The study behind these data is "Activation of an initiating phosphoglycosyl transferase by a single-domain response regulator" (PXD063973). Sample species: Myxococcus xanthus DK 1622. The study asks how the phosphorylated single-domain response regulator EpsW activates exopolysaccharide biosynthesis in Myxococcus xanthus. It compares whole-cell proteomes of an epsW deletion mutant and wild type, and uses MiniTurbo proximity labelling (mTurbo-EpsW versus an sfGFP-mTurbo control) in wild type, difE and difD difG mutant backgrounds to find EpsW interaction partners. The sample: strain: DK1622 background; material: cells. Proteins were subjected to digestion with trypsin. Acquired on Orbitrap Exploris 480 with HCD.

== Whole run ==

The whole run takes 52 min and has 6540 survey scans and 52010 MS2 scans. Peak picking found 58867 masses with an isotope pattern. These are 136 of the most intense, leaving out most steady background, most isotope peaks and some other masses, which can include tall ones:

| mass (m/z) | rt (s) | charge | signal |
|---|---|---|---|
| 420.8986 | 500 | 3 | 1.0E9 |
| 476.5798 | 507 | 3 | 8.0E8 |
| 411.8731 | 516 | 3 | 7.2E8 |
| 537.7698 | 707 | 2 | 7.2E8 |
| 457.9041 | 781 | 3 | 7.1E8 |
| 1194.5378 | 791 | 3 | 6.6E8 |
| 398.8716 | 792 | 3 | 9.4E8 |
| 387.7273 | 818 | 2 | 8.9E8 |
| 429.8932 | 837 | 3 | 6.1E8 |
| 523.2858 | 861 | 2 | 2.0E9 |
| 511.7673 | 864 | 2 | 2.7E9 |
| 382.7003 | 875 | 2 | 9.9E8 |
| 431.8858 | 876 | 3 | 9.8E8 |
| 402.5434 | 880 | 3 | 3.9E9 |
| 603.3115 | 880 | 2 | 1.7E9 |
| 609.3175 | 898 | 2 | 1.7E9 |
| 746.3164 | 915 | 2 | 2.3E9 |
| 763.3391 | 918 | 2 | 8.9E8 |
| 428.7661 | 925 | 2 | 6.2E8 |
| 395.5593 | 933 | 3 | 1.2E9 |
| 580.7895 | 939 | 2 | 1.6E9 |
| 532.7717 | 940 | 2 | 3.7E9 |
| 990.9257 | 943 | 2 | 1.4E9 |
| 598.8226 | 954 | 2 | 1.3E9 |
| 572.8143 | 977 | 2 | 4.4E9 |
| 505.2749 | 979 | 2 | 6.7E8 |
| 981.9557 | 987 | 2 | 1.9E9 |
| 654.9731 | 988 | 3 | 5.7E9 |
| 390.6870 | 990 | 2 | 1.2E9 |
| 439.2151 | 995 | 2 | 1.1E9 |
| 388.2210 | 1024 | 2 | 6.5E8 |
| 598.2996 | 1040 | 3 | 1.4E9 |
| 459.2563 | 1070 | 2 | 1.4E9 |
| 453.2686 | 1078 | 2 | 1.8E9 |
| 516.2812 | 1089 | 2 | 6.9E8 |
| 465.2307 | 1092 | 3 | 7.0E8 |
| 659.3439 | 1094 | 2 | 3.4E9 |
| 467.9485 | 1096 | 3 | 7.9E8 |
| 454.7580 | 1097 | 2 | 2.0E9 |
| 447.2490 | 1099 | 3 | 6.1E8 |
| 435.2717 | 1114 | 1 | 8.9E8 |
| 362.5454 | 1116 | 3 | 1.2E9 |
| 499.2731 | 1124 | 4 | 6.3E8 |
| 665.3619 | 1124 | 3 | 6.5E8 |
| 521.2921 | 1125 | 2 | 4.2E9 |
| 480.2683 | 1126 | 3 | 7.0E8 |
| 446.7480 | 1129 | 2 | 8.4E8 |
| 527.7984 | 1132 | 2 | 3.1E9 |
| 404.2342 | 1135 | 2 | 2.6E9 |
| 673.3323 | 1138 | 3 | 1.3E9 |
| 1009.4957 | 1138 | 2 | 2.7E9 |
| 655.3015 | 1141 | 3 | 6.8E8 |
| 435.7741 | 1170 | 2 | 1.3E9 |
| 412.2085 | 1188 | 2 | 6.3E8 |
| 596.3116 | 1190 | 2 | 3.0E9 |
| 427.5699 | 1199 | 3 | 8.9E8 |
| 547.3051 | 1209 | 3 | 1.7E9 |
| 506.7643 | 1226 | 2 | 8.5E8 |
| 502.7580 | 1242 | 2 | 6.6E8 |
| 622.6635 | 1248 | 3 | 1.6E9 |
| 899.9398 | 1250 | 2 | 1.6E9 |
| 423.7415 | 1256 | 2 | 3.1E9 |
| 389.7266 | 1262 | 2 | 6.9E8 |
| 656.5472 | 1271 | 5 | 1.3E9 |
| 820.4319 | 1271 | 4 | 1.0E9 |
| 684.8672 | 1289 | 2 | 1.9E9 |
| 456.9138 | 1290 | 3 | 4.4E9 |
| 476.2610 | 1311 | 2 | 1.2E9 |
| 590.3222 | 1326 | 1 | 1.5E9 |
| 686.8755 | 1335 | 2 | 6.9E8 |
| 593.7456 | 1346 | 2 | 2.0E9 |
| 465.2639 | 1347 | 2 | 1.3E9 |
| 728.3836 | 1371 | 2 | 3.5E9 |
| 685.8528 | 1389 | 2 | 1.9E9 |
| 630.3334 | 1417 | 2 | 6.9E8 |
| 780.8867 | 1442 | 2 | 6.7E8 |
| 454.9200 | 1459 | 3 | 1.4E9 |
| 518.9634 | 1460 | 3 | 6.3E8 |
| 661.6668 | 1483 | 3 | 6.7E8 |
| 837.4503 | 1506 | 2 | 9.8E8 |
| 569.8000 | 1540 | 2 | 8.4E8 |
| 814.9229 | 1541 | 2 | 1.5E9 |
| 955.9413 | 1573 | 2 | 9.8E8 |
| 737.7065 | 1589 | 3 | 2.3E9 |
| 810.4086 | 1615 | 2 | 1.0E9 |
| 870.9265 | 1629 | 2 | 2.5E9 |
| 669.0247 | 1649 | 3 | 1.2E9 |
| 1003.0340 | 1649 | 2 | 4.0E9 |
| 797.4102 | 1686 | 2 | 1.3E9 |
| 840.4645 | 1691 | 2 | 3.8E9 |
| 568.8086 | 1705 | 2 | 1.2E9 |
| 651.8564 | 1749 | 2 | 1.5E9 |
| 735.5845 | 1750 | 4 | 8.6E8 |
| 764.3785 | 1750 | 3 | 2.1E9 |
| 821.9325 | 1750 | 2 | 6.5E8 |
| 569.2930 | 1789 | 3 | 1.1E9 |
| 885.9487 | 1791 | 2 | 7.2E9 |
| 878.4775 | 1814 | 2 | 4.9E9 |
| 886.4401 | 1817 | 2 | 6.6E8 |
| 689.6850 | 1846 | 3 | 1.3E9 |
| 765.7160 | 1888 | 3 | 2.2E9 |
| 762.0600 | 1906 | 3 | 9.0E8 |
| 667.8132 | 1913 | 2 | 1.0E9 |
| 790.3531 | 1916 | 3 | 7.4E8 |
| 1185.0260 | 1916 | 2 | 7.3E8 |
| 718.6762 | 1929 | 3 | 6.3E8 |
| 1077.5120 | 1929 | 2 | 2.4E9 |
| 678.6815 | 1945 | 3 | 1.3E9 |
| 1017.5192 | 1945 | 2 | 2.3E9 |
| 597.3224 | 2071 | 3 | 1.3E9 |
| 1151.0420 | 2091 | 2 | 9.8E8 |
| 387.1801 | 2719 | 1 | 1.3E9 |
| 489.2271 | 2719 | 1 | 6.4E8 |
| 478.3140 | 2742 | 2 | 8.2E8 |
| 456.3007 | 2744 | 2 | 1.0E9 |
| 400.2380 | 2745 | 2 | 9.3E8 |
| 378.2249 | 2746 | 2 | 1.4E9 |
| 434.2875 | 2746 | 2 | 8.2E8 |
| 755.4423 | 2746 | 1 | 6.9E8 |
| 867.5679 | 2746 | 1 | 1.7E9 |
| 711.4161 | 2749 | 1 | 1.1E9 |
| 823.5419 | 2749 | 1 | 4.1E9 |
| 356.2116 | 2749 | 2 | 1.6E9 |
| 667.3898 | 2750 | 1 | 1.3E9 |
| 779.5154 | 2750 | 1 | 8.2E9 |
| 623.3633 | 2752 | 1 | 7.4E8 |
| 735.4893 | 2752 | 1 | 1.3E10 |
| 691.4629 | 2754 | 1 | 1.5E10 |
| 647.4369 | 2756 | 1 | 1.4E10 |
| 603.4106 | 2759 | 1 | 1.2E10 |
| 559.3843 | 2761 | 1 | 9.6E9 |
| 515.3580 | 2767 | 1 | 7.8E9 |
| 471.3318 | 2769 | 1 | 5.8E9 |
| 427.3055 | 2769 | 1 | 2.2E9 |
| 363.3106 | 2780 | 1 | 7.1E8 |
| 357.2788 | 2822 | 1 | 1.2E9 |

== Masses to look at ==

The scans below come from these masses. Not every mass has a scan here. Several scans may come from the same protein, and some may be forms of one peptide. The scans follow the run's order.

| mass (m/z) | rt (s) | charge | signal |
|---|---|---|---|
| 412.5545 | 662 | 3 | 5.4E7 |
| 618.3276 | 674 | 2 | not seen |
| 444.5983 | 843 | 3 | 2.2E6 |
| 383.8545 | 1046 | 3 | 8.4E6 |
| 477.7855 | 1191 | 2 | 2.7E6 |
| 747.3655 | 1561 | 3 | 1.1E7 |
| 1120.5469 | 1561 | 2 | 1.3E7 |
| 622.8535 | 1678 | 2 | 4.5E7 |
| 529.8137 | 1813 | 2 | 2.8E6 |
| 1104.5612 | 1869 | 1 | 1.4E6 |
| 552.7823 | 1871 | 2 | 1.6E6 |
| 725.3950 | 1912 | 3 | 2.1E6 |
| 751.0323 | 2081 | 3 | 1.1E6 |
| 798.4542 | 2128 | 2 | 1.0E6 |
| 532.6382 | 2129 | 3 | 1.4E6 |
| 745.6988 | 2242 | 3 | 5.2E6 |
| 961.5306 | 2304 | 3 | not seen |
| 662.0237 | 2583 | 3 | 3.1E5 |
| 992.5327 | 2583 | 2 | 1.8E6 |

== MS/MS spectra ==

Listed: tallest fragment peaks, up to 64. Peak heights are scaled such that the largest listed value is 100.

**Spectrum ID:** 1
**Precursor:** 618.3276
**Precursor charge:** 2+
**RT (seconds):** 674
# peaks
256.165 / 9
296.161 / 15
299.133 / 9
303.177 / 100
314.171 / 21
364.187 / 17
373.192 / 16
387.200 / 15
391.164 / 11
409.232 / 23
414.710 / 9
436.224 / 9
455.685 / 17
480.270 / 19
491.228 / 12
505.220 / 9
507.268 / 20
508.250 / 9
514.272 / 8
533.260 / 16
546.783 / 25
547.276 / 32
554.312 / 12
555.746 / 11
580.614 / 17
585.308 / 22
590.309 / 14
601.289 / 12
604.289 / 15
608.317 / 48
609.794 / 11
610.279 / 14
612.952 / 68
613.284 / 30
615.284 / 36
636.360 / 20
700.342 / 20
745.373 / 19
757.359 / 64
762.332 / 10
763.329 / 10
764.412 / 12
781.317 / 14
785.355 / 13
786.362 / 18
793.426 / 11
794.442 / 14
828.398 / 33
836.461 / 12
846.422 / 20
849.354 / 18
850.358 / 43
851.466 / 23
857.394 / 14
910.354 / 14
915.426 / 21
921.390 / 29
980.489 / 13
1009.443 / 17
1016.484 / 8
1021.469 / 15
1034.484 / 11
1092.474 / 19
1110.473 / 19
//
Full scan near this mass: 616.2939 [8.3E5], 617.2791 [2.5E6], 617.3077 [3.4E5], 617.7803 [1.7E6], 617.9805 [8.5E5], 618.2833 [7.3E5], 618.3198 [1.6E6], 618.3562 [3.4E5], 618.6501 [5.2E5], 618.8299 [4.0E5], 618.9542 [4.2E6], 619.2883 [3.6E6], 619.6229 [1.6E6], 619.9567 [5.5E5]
Best hit: AALESQGVAPHR (probable)
What each peak is: y3 = 409.232, y4 = 480.270, y6 = 636.360, y7 = 764.412, y9 = 980.489, b3 = 256.165
Another precursor seems to contribute: DAEHRGDEVTHTAFNR, charge 3, m/z 618.95; its peaks: y4 = 507.268, y5 = 608.317, y6 = 745.373, b7 = 781.317, y7 = 846.422

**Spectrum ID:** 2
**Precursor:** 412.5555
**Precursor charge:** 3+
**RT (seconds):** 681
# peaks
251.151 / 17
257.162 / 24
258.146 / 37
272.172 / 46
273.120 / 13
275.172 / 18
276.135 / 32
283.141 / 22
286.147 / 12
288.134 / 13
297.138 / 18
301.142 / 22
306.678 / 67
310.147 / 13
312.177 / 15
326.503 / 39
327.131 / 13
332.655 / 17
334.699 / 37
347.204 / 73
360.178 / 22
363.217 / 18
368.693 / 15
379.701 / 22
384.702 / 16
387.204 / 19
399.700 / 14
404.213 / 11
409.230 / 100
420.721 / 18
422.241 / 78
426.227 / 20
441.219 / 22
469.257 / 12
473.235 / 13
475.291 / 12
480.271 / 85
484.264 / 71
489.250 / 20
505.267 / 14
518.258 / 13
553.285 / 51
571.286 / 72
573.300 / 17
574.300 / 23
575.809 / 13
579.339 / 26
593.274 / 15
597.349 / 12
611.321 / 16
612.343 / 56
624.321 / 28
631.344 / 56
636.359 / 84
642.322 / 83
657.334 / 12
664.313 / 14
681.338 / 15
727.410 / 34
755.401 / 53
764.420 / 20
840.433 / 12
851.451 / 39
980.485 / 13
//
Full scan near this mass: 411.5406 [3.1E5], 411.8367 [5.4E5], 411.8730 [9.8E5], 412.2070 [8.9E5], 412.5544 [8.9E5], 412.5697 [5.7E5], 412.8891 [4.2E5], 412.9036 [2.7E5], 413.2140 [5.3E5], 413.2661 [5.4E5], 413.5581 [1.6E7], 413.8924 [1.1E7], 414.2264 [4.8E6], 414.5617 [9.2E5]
The same neutral mass as scan 1, in a different charge state and at about the same time. The peaks in common include that scan's y3, y4, y6, y7 and y9.
Best hit: AALESQGVAPHR (confident)
What each peak is: y2 = 312.177, y3 = 409.230, y4 = 480.271, y5 = 579.339, y6 = 636.359, y7 = 764.420, y8 = 851.451, y8 2+ = 426.227, y9 = 980.485, y11-NH3 2+ = 574.300, int. SQG = 273.120

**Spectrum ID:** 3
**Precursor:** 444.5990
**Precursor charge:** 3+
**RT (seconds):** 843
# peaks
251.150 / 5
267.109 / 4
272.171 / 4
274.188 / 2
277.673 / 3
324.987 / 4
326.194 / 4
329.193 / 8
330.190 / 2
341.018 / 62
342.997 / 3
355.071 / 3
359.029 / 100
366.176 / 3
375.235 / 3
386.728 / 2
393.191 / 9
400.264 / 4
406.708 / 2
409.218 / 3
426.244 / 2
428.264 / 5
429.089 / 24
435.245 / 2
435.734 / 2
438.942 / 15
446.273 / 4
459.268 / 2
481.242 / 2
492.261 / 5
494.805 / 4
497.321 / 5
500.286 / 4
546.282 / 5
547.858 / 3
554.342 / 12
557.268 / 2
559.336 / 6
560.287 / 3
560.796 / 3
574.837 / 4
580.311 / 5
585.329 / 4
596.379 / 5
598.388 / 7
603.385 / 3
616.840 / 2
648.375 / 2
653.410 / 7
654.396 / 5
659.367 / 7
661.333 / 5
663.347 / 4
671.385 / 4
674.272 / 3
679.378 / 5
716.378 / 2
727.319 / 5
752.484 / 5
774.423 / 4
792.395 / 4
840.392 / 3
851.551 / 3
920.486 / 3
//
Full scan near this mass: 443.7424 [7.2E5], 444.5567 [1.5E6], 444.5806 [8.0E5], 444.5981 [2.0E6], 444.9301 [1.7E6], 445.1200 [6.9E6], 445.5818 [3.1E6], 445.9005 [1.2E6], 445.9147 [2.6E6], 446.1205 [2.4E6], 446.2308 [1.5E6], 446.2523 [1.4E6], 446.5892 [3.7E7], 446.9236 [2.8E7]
Best hit: TLEHVVVGPPRK (probable)
What each peak is: y3 = 400.264, y4 = 497.321, y5 = 554.342, y5 2+ = 277.673, y6 = 653.410, y7 = 752.484, y8 = 851.551, y9 2+ = 494.805, y10 2+ = 559.336, b4 = 481.242, b5 = 580.311, b6 = 679.378

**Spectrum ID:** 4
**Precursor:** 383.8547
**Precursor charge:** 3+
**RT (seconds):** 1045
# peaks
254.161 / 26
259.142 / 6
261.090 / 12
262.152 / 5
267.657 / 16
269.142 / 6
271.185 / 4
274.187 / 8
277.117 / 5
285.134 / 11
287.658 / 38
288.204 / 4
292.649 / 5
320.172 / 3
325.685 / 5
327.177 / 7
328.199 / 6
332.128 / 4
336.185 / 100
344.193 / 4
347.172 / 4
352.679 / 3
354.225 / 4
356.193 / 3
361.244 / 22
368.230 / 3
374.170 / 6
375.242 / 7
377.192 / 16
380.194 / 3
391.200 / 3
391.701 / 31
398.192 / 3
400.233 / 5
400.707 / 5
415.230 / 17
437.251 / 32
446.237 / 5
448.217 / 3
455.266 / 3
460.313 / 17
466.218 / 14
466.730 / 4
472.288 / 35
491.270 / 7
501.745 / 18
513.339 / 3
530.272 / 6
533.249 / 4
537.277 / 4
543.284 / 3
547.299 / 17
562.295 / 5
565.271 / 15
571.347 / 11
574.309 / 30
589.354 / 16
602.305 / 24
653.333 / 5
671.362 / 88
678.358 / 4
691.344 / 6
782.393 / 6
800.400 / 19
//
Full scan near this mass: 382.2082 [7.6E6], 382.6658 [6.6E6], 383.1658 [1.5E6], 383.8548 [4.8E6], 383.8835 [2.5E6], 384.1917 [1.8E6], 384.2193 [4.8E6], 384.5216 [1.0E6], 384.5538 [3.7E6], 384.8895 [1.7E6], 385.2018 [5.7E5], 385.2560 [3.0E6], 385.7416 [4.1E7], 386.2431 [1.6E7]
Best hit: FAMEPHYVR (confident)
What each peak is: y2 = 274.187, y3 = 437.251, y4 = 574.309, y4 2+ = 287.658, y5 = 671.362, y5 2+ = 336.185, y6 = 800.400, y6 2+ = 400.707, y8 2+ = 501.745, y6-H2O = 782.393, y6-H2O 2+ = 391.701, int. ME = 261.090, int. AME = 332.128

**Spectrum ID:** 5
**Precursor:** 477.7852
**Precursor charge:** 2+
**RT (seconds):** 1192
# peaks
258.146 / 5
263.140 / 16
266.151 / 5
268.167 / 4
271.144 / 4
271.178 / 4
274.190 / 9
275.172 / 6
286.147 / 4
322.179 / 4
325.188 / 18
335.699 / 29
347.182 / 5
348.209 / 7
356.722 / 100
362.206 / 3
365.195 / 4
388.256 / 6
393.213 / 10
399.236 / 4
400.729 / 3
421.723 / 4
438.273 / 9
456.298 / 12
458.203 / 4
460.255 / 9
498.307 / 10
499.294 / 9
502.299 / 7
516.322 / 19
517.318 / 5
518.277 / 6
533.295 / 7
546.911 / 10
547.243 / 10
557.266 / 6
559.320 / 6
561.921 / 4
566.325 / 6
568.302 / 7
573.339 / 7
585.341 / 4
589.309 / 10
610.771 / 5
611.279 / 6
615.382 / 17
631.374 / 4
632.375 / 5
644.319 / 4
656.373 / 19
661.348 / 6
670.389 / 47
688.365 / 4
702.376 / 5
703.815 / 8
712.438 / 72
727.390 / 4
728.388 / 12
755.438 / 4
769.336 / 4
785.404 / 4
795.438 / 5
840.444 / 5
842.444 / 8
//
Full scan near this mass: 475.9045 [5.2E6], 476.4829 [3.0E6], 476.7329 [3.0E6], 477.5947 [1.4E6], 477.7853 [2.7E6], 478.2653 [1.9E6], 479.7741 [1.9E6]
Best hit: ELPVQLQK (probable)
What each peak is: y2 = 275.172, y3 = 388.256, y5 = 615.382, y6 = 712.438, y6 2+ = 356.722, y2-NH3 = 258.146, y4-NH3 = 499.294, y6-NH3 2+ = 348.209, b3-H2O = 322.179, int. PVQ = 325.188, int. LPVQ = 438.273
Another precursor seems to contribute: ERLVTELENQAK, charge 3, m/z 477.26; its peaks: b3 = 399.236, y4 = 460.255, b4 = 498.307, y6 = 702.376

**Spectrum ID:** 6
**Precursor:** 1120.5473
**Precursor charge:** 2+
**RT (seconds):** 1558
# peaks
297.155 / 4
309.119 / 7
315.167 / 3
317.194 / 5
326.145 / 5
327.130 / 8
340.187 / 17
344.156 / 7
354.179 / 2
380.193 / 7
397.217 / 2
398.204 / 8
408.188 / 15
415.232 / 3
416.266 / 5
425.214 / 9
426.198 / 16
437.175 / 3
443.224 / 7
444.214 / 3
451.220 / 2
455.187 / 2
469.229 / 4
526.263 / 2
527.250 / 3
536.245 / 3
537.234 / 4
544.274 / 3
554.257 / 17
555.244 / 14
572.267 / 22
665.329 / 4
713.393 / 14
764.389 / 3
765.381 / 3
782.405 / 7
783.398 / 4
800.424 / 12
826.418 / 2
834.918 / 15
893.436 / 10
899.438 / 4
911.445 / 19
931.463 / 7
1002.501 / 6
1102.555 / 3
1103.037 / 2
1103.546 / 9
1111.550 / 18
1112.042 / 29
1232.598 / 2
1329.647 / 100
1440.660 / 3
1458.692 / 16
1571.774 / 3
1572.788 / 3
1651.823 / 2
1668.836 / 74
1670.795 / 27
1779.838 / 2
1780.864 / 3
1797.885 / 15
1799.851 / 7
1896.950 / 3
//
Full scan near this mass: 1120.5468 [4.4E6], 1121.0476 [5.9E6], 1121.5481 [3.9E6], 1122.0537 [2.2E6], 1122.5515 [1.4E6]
Best hit: QGGTVEPLEPETAMSPAEVAAR (confident)
What each peak is: y3 = 317.194, y4 = 416.266, y7 = 713.393, y8 = 800.424, y9 = 931.463, y10 = 1002.501, y11 = 1103.546, y12 = 1232.598, y13 = 1329.647, y13 2+ = 665.329, y14 = 1458.692, y15 = 1571.774, y16 = 1668.836, y16 2+ = 834.918, y17 = 1797.885, y17 2+ = 899.438, y18 = 1896.950, b4 = 344.156, b5 = 443.224, b6 = 572.267, b8 = 782.405, b9 = 911.445, b14 = 1440.660, y8-NH3 = 783.398, y16-NH3 = 1651.823, y17-H2O = 1779.838, y17-NH3 = 1780.864, b4-H2O = 326.145, b4-NH3 = 327.130, b5-H2O = 425.214, b5-NH3 = 426.198, b6-H2O = 554.257, b6-NH3 = 555.244, b8-H2O = 764.389, b8-NH3 = 765.381, b9-H2O = 893.436, a5 = 415.232, a6 = 544.274, parent-H2O 2+ = 1111.550, parent-NH3 2+ = 1112.042, int. GGTV = 315.167, int. EPL = 340.187, int. EPLE = 469.229, y15 M+1 = 1572.788

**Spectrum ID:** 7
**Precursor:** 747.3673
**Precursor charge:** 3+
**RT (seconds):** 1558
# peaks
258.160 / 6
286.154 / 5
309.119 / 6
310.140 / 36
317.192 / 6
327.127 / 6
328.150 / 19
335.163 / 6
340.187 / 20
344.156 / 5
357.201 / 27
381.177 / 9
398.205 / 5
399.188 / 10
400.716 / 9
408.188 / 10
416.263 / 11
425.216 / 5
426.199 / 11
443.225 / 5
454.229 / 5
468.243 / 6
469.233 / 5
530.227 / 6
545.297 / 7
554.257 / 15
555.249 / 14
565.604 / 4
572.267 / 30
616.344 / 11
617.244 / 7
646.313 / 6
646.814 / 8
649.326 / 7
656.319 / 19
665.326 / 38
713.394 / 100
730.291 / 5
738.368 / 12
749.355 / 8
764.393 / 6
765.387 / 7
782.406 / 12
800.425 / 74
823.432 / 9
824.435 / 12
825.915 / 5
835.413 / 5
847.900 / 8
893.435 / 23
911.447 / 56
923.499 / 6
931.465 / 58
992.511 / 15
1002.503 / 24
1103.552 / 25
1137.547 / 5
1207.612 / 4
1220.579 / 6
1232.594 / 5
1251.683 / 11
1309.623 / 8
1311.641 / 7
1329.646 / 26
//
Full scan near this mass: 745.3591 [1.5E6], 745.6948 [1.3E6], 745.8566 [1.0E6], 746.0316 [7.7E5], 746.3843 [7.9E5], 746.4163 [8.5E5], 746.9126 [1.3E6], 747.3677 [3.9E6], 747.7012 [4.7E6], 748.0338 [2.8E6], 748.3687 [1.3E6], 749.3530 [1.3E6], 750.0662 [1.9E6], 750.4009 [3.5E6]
The same neutral mass as scan 6, at another charge and at about the same time. Recurring here: scan 6's y7, y8, y9, y10, y11, y12, y13 and y13 2+.
Best hit: QGGTVEPLEPETAMSPAEVAAR (confident)
What each peak is: y3 = 317.192, y4 = 416.263, y6 = 616.344, y7 = 713.394, y7 2+ = 357.201, y8 = 800.425, y8 2+ = 400.716, y9 = 931.465, y10 = 1002.503, y11 = 1103.552, y12 = 1232.594, y13 = 1329.646, y13 2+ = 665.326, b4 = 344.156, b5 = 443.225, b6 = 572.267, b8 = 782.406, b9 = 911.447, b11 = 1137.547, b13 = 1309.623, y13-H2O = 1311.641, y13-H2O 2+ = 656.319, y16-H2O 2+ = 825.915, b4-NH3 = 327.127, b5-H2O = 425.216, b5-NH3 = 426.199, b6-H2O = 554.257, b8-H2O = 764.393, b9-H2O = 893.435, b12-H2O = 1220.579, int. PET-H2O = 310.140, int. PET = 328.150, int. EPL = 340.187, int. PETA = 399.188, int. PAEVA = 468.243, int. PETAM = 530.227

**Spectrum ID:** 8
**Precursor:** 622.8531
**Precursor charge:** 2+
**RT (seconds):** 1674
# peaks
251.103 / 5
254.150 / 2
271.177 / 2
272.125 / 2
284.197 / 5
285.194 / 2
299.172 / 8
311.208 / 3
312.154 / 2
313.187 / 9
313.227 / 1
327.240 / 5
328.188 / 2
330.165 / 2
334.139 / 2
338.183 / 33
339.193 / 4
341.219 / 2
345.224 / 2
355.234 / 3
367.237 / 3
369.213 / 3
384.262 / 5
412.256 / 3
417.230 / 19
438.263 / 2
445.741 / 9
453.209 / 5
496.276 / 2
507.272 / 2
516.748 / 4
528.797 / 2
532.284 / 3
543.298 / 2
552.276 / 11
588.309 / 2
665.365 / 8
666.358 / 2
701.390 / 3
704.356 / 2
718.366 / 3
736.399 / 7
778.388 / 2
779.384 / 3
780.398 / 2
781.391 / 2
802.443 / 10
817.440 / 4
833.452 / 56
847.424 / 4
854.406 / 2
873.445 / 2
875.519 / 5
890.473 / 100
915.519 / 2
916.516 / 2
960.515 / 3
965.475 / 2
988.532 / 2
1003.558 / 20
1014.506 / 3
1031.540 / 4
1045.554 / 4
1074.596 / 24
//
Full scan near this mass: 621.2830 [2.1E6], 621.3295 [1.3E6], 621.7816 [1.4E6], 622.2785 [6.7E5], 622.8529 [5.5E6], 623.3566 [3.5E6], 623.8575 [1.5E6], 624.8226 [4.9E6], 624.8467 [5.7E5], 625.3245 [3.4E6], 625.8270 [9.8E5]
Best hit: AVALGPALVDYR (confident)
What each peak is: y2 = 338.183, y3 = 453.209, y4 = 552.276, y5 = 665.365, y6 = 736.399, y7 = 833.452, y7 2+ = 417.230, y8 = 890.473, y8 2+ = 445.741, y9 = 1003.558, y10 = 1074.596, b4 = 355.234, b5 = 412.256, y8-NH3 = 873.445, y10-H2O 2+ = 528.797, a4 = 327.240, a5 = 384.262, int. VAL = 284.197, int. LVD = 328.188, int. VALG = 341.219, int. PALVD = 496.276
Another precursor seems to contribute: LDTITLQDLGR, charge 2, m/z 622.85; its peaks: b3 = 330.165, y3 = 345.224, y5 = 588.309, y6 = 701.390, y7 = 802.443

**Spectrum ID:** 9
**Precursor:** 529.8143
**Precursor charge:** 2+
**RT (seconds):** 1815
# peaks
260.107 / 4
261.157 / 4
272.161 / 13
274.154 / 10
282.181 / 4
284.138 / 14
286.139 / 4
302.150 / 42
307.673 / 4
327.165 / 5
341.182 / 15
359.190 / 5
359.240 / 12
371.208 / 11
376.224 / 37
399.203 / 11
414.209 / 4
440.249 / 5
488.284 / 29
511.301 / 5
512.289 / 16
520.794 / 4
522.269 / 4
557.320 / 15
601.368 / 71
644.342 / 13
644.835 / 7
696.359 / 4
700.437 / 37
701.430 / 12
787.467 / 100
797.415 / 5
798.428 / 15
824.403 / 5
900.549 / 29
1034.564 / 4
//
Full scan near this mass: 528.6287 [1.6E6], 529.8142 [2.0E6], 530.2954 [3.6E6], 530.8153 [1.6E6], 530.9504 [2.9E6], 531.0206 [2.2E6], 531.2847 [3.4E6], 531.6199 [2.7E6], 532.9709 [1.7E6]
Best hit: SALSVLELAR (confident)
What each peak is: y3 = 359.240, y4 = 488.284, y5 = 601.368, y6 = 700.437, y7 = 787.467, y8 = 900.549, b3 = 272.161, b4 = 359.190, b4-H2O = 341.182, b5-H2O = 440.249

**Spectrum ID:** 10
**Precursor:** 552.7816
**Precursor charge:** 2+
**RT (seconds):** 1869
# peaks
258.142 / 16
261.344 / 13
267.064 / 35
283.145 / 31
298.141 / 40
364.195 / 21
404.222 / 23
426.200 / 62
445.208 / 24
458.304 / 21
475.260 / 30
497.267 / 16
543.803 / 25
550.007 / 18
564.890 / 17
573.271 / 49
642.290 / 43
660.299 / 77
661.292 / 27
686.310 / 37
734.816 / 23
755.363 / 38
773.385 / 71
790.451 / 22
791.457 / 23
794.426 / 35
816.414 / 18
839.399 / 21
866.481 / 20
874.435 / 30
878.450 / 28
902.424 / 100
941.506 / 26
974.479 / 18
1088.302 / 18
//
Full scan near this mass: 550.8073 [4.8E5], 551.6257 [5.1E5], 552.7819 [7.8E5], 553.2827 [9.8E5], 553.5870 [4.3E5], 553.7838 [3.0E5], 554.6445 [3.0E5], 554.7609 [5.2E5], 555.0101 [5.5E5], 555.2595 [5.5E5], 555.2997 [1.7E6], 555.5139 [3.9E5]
Best hit: FPEAQSLEAL (confident)
What each peak is: b4 = 445.208, b5 = 573.271, b6 = 660.299, b7 = 773.385, b8 = 902.424, b6-H2O = 642.290, a8 = 874.435, int. PEA = 298.141, int. PEAQ = 426.200

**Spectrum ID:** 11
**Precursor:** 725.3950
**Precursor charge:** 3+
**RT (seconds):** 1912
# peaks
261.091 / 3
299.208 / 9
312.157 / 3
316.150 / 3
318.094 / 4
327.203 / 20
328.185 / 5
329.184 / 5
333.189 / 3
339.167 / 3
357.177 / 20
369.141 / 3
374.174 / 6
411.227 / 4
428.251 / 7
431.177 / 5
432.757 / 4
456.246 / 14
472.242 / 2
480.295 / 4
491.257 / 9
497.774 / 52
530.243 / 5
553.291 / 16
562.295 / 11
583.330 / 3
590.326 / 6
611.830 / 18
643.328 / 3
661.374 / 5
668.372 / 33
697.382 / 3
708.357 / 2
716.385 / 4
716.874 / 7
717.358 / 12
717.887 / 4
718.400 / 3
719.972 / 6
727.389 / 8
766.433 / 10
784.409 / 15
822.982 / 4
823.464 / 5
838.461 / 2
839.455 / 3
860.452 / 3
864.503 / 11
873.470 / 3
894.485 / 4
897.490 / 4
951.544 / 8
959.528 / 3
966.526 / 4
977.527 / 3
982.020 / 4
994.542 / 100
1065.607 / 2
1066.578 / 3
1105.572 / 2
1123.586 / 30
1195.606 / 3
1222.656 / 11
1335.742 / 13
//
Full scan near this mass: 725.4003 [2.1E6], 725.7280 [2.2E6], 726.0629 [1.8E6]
Best hit: VLDSDLPVPSSLSPALAHSLR (probable)
What each peak is: y5 = 583.330, y8 = 864.503, y8 2+ = 432.757, y9 = 951.544, y13 = 1335.742, y13 2+ = 668.372, y15 2+ = 766.433, y16 2+ = 822.982, b3 = 328.185, b5 = 530.243, b6 = 643.328, b8 = 839.455

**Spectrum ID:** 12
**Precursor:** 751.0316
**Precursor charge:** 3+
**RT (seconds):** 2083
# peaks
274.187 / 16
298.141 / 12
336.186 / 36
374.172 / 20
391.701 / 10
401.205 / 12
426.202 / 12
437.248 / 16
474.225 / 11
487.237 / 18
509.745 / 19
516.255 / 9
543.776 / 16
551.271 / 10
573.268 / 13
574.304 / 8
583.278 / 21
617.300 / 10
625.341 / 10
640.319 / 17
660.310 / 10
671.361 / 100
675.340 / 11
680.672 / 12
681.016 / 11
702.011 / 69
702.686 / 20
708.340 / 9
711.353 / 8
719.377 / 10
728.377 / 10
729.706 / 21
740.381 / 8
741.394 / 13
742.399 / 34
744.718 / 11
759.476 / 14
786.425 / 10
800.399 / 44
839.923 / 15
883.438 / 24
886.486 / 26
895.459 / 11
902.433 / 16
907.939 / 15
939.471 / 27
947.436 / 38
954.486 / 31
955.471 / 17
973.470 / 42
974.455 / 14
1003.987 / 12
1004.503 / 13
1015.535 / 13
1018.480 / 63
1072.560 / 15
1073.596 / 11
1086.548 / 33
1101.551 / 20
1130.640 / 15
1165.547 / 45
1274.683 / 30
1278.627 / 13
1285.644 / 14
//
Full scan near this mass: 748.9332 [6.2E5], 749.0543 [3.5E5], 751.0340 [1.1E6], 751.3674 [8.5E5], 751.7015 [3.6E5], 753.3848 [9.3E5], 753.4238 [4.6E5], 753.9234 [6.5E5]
Against scan 4, this peptide measures about 1101.53 Da heavier. Recurring here: scan 4's y2, y3, y4, y5, y5 2+ and y6.
Best hit: FPEAQSLEALFAM(ox)EPHYVR (confident)
What each peak is: y2 = 274.187, y3 = 437.248, y4 = 574.304, y5 = 671.361, y5 2+ = 336.186, y6 = 800.399, y7 = 947.436, y7 2+ = 474.225, y8 = 1018.480, y8 2+ = 509.745, y9 = 1165.547, y9 2+ = 583.278, y10 = 1278.627, y11 2+ = 675.340, y14 2+ = 839.923, y16 2+ = 939.471, y17 2+ = 1003.987, y18 3+ = 702.011, b3 = 374.172, b5 = 573.268, b6 = 660.310, b8 = 902.433, b9 = 973.470, b10 = 1086.548, b16 2+ = 907.939, y6-H2O 2+ = 391.701, y8-CH4SO = 954.486, y9-CH4SO = 1101.551, b9-H2O = 955.471, parent-CH4SO 3+ = 729.706, int. PEA = 298.141, int. SLEA = 401.205, int. PEAQ = 426.202

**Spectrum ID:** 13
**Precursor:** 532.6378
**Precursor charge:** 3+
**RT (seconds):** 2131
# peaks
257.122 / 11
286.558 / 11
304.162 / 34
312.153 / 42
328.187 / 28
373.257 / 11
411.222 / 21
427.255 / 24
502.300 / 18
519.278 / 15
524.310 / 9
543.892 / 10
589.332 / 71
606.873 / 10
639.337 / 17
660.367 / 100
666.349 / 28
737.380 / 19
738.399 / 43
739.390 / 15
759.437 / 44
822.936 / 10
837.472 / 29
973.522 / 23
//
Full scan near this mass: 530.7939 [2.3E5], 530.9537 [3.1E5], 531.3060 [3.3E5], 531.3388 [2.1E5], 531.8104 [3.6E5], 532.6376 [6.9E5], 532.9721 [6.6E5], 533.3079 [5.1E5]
Best hit: LDVVPVDVVASEVVR (confident)
What each peak is: y3 = 373.257, y4 = 502.300, y5 = 589.332, y6 = 660.367, y7 = 759.437, y9 = 973.522, b3 = 328.187, b4 = 427.255, b5 = 524.310, b7 = 738.399, b8 = 837.472, int. PVD = 312.153, int. DVVP = 411.222

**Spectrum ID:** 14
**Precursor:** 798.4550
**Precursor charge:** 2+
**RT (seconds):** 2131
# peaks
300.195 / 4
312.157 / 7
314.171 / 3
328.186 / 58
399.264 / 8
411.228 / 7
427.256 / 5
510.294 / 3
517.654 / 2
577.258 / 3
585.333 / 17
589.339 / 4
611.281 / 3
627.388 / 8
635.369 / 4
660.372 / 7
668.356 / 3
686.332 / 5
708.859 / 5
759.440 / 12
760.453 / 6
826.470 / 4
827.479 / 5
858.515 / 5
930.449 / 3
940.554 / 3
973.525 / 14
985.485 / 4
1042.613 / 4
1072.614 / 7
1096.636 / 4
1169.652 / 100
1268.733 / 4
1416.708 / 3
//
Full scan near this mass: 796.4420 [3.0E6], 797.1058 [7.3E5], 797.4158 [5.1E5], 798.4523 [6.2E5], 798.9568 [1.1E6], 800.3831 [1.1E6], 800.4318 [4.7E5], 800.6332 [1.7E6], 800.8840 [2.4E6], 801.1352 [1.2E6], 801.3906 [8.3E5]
Same neutral mass as scan 13, in a different charge state and at about the same time. Shared peaks include scan 13's b3, b4, y5, y6, y7 and y9.
Best hit: LDVVPVDVVASEVVR (confident)
What each peak is: y5 = 589.339, y6 = 660.372, y7 = 759.440, y8 = 858.515, y9 = 973.525, y10 = 1072.614, y11 = 1169.652, y11 2+ = 585.333, y12 = 1268.733, b3 = 328.186, b4 = 427.256, a3 = 300.195, a4 = 399.264, int. PVD = 312.157, int. DVV = 314.171, int. DVVP = 411.228, int. PVDVV = 510.294

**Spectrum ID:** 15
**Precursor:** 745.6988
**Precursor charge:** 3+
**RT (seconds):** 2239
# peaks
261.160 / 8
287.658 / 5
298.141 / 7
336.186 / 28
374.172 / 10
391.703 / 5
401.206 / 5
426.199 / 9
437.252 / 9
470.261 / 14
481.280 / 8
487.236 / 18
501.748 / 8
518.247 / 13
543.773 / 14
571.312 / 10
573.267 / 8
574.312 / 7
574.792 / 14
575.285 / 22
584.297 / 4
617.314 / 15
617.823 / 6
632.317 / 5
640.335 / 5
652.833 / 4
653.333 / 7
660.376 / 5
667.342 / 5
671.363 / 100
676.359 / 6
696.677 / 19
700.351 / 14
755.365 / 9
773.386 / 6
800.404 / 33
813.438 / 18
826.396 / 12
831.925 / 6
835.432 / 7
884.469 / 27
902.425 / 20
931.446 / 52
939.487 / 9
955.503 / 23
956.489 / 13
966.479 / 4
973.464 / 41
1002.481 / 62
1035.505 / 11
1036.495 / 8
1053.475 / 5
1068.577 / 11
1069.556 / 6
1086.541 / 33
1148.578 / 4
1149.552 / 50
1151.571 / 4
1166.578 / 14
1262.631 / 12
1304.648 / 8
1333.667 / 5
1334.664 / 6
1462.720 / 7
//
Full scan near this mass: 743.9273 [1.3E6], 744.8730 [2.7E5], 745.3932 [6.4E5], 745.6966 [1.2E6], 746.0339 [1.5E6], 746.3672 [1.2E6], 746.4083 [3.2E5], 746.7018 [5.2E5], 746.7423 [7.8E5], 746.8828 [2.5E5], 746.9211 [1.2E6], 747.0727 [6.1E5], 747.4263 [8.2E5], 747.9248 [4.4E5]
Relative to scan 12, the neutral mass is about 16.00 Da lighter. Shared peaks include that scan's b8, b9, b10, y3, y4, y5, y5 2+ and y6. Shifted by that mass, divided by the ion's charge: scan 12's y7 to 931.446, y8 to 1002.481, y8 2+ to 501.748, y9 to 1149.552, y9 2+ to 575.285.
Best hit: FPEAQSLEALFAMEPHYVR (probable); or PFEAQSLEALFAMEPHYVR (unlikely)
What each peak is under the best match: y3 = 437.252, y4 = 574.312, y4 2+ = 287.658, y5 = 671.363, y5 2+ = 336.186, y6 = 800.404, y7 = 931.446, y8 = 1002.481, y8 2+ = 501.748, y9 = 1149.552, y9 2+ = 575.285, y10 = 1262.631, y11 = 1333.667, y11 2+ = 667.342, y12 = 1462.720, y14 2+ = 831.925, y18 3+ = 696.677, b3 = 374.172, b5 = 573.267, b7 = 773.386, b8 = 902.425, b9 = 973.464, b10 = 1086.541, b12 = 1304.648, y6-H2O 2+ = 391.703, y18-H2O 2+ = 1035.505, b7-H2O = 755.365, int. LF = 261.160, int. PEA = 298.141, int. SLEA = 401.206, int. PEAQ = 426.199, y11 M+1 = 1334.664

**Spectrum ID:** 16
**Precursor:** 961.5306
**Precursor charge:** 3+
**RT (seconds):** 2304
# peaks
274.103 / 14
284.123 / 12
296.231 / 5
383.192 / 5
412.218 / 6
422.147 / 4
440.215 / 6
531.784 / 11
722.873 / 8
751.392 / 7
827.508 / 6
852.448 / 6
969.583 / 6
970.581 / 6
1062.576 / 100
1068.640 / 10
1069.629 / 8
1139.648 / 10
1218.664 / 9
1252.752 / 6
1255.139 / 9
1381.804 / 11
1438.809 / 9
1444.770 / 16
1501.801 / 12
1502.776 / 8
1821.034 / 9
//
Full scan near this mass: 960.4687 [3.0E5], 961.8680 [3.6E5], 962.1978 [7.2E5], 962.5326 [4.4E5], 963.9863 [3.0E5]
Best hit: LKVAGASSLAAVALEGPEGVPLYC(cam)LAVAR (probable)
What each peak is: y7 = 852.448, y9 = 1062.576, y9 2+ = 531.784, y11 = 1218.664, y13 = 1444.770, y13 2+ = 722.873, y14 = 1501.801, y14 2+ = 751.392, b9 = 827.508, b11 = 969.583, b12 = 1068.640, b14 = 1252.752, b15 = 1381.804, b16 = 1438.809, b20 = 1821.034, int. EGP = 284.123, int. PEGV = 383.192, b11 M+1 = 970.581

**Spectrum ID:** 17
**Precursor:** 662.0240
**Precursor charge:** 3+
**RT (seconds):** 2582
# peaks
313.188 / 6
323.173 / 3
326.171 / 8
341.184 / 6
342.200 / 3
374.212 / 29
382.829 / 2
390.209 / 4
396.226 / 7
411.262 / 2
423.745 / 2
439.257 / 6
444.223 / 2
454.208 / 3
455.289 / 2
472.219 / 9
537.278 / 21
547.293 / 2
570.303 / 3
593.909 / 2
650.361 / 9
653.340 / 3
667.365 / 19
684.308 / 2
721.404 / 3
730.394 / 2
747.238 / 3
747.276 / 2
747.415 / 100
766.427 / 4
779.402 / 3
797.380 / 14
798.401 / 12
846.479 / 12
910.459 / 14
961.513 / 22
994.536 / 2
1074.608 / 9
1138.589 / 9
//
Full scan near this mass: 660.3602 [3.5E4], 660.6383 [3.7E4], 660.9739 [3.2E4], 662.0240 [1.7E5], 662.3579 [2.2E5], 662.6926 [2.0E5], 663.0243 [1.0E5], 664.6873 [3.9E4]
Best hit: SGPVMPDLIIDVPLFSQR (confident)
What each peak is: y3 = 390.209, y4 = 537.278, y5 = 650.361, y6 = 747.415, y6 2+ = 374.212, y7 = 846.479, y7 2+ = 423.745, y8 = 961.513, y9 = 1074.608, b4 = 341.184, b5 = 472.219, b7 = 684.308, b8 = 797.380, b9 = 910.459, b11 = 1138.589, y6-NH3 = 730.394, b4-H2O = 323.173, b5-H2O = 454.208, a4 = 313.188, int. PDL = 326.171, int. DLI = 342.200, int. PDLI = 439.257, int. DLII = 455.289, int. PDLIID = 667.365

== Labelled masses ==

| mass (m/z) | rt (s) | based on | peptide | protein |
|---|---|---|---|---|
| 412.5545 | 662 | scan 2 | AALESQGVAPHR | Peptidase family M22, nonpeptidase-like protein (Q1D995) |
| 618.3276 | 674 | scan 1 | AALESQGVAPHR | Peptidase family M22, nonpeptidase-like protein (Q1D995) |
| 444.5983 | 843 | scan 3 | TLEHVVVGPPRK | Peptidase family M22, nonpeptidase-like protein (Q1D995) |
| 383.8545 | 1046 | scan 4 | FAMEPHYVR | Peptidase family M22, nonpeptidase-like protein (Q1D995) |
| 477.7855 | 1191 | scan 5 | ELPVQLQK | Phospholipid/glycerol acyltransferase domain-containing protein (Q1DBP6) |
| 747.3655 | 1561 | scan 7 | QGGTVEPLEPETAMSPAEVAAR | Peptidase family M22, nonpeptidase-like protein (Q1D995) |
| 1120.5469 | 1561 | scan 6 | QGGTVEPLEPETAMSPAEVAAR | Peptidase family M22, nonpeptidase-like protein (Q1D995) |
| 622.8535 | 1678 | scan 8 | AVALGPALVDYR | Peptidase family M22, nonpeptidase-like protein (Q1D995) |
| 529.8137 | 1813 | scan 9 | SALSVLELAR | Phospholipid/glycerol acyltransferase domain-containing protein (Q1DBP6) |
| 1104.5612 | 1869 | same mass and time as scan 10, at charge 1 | FPEAQSLEAL | Peptidase family M22, nonpeptidase-like protein (Q1D995) |
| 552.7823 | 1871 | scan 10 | FPEAQSLEAL | Peptidase family M22, nonpeptidase-like protein (Q1D995) |
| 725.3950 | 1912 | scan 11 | VLDSDLPVPSSLSPALAHSLR | Phospholipid/glycerol acyltransferase domain-containing protein (Q1DBP6) |
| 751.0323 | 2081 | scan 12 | FPEAQSLEALFAM(ox)EPHYVR | Peptidase family M22, nonpeptidase-like protein (Q1D995) |
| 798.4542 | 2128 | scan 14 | LDVVPVDVVASEVVR | Phospholipid/glycerol acyltransferase domain-containing protein (Q1DBP6) |
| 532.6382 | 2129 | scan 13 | LDVVPVDVVASEVVR | Phospholipid/glycerol acyltransferase domain-containing protein (Q1DBP6) |
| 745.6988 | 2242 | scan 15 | FPEAQSLEALFAMEPHYVR | Peptidase family M22, nonpeptidase-like protein (Q1D995) |
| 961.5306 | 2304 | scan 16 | LKVAGASSLAAVALEGPEGVPLYC(cam)LAVAR | Peptidase family M22, nonpeptidase-like protein (Q1D995) |
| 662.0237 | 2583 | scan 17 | SGPVMPDLIIDVPLFSQR | Immunity MXAN-0049 protein domain-containing protein (Q1DAJ6) |
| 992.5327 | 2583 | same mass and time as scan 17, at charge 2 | SGPVMPDLIIDVPLFSQR | Immunity MXAN-0049 protein domain-containing protein (Q1DAJ6) |

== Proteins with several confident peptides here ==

- Scans 1, 2, 3, 4, 6, 7, 8, 10, 12, 15 and 16: 8 peptides of Peptidase family M22, nonpeptidase-like protein (MXAN_2559, Q1D995). These scans cover residues 37-48, 102-130, 142-163, 170-193 and 212-230 of its 255 residues.
- Scans 5, 9, 11, 13 and 14: 4 peptides of Phospholipid/glycerol acyltransferase domain-containing protein (MXAN_1675, Q1DBP6). These scans cover residues 123-132, 263-277, 346-353 and 724-744 of its 868 residues.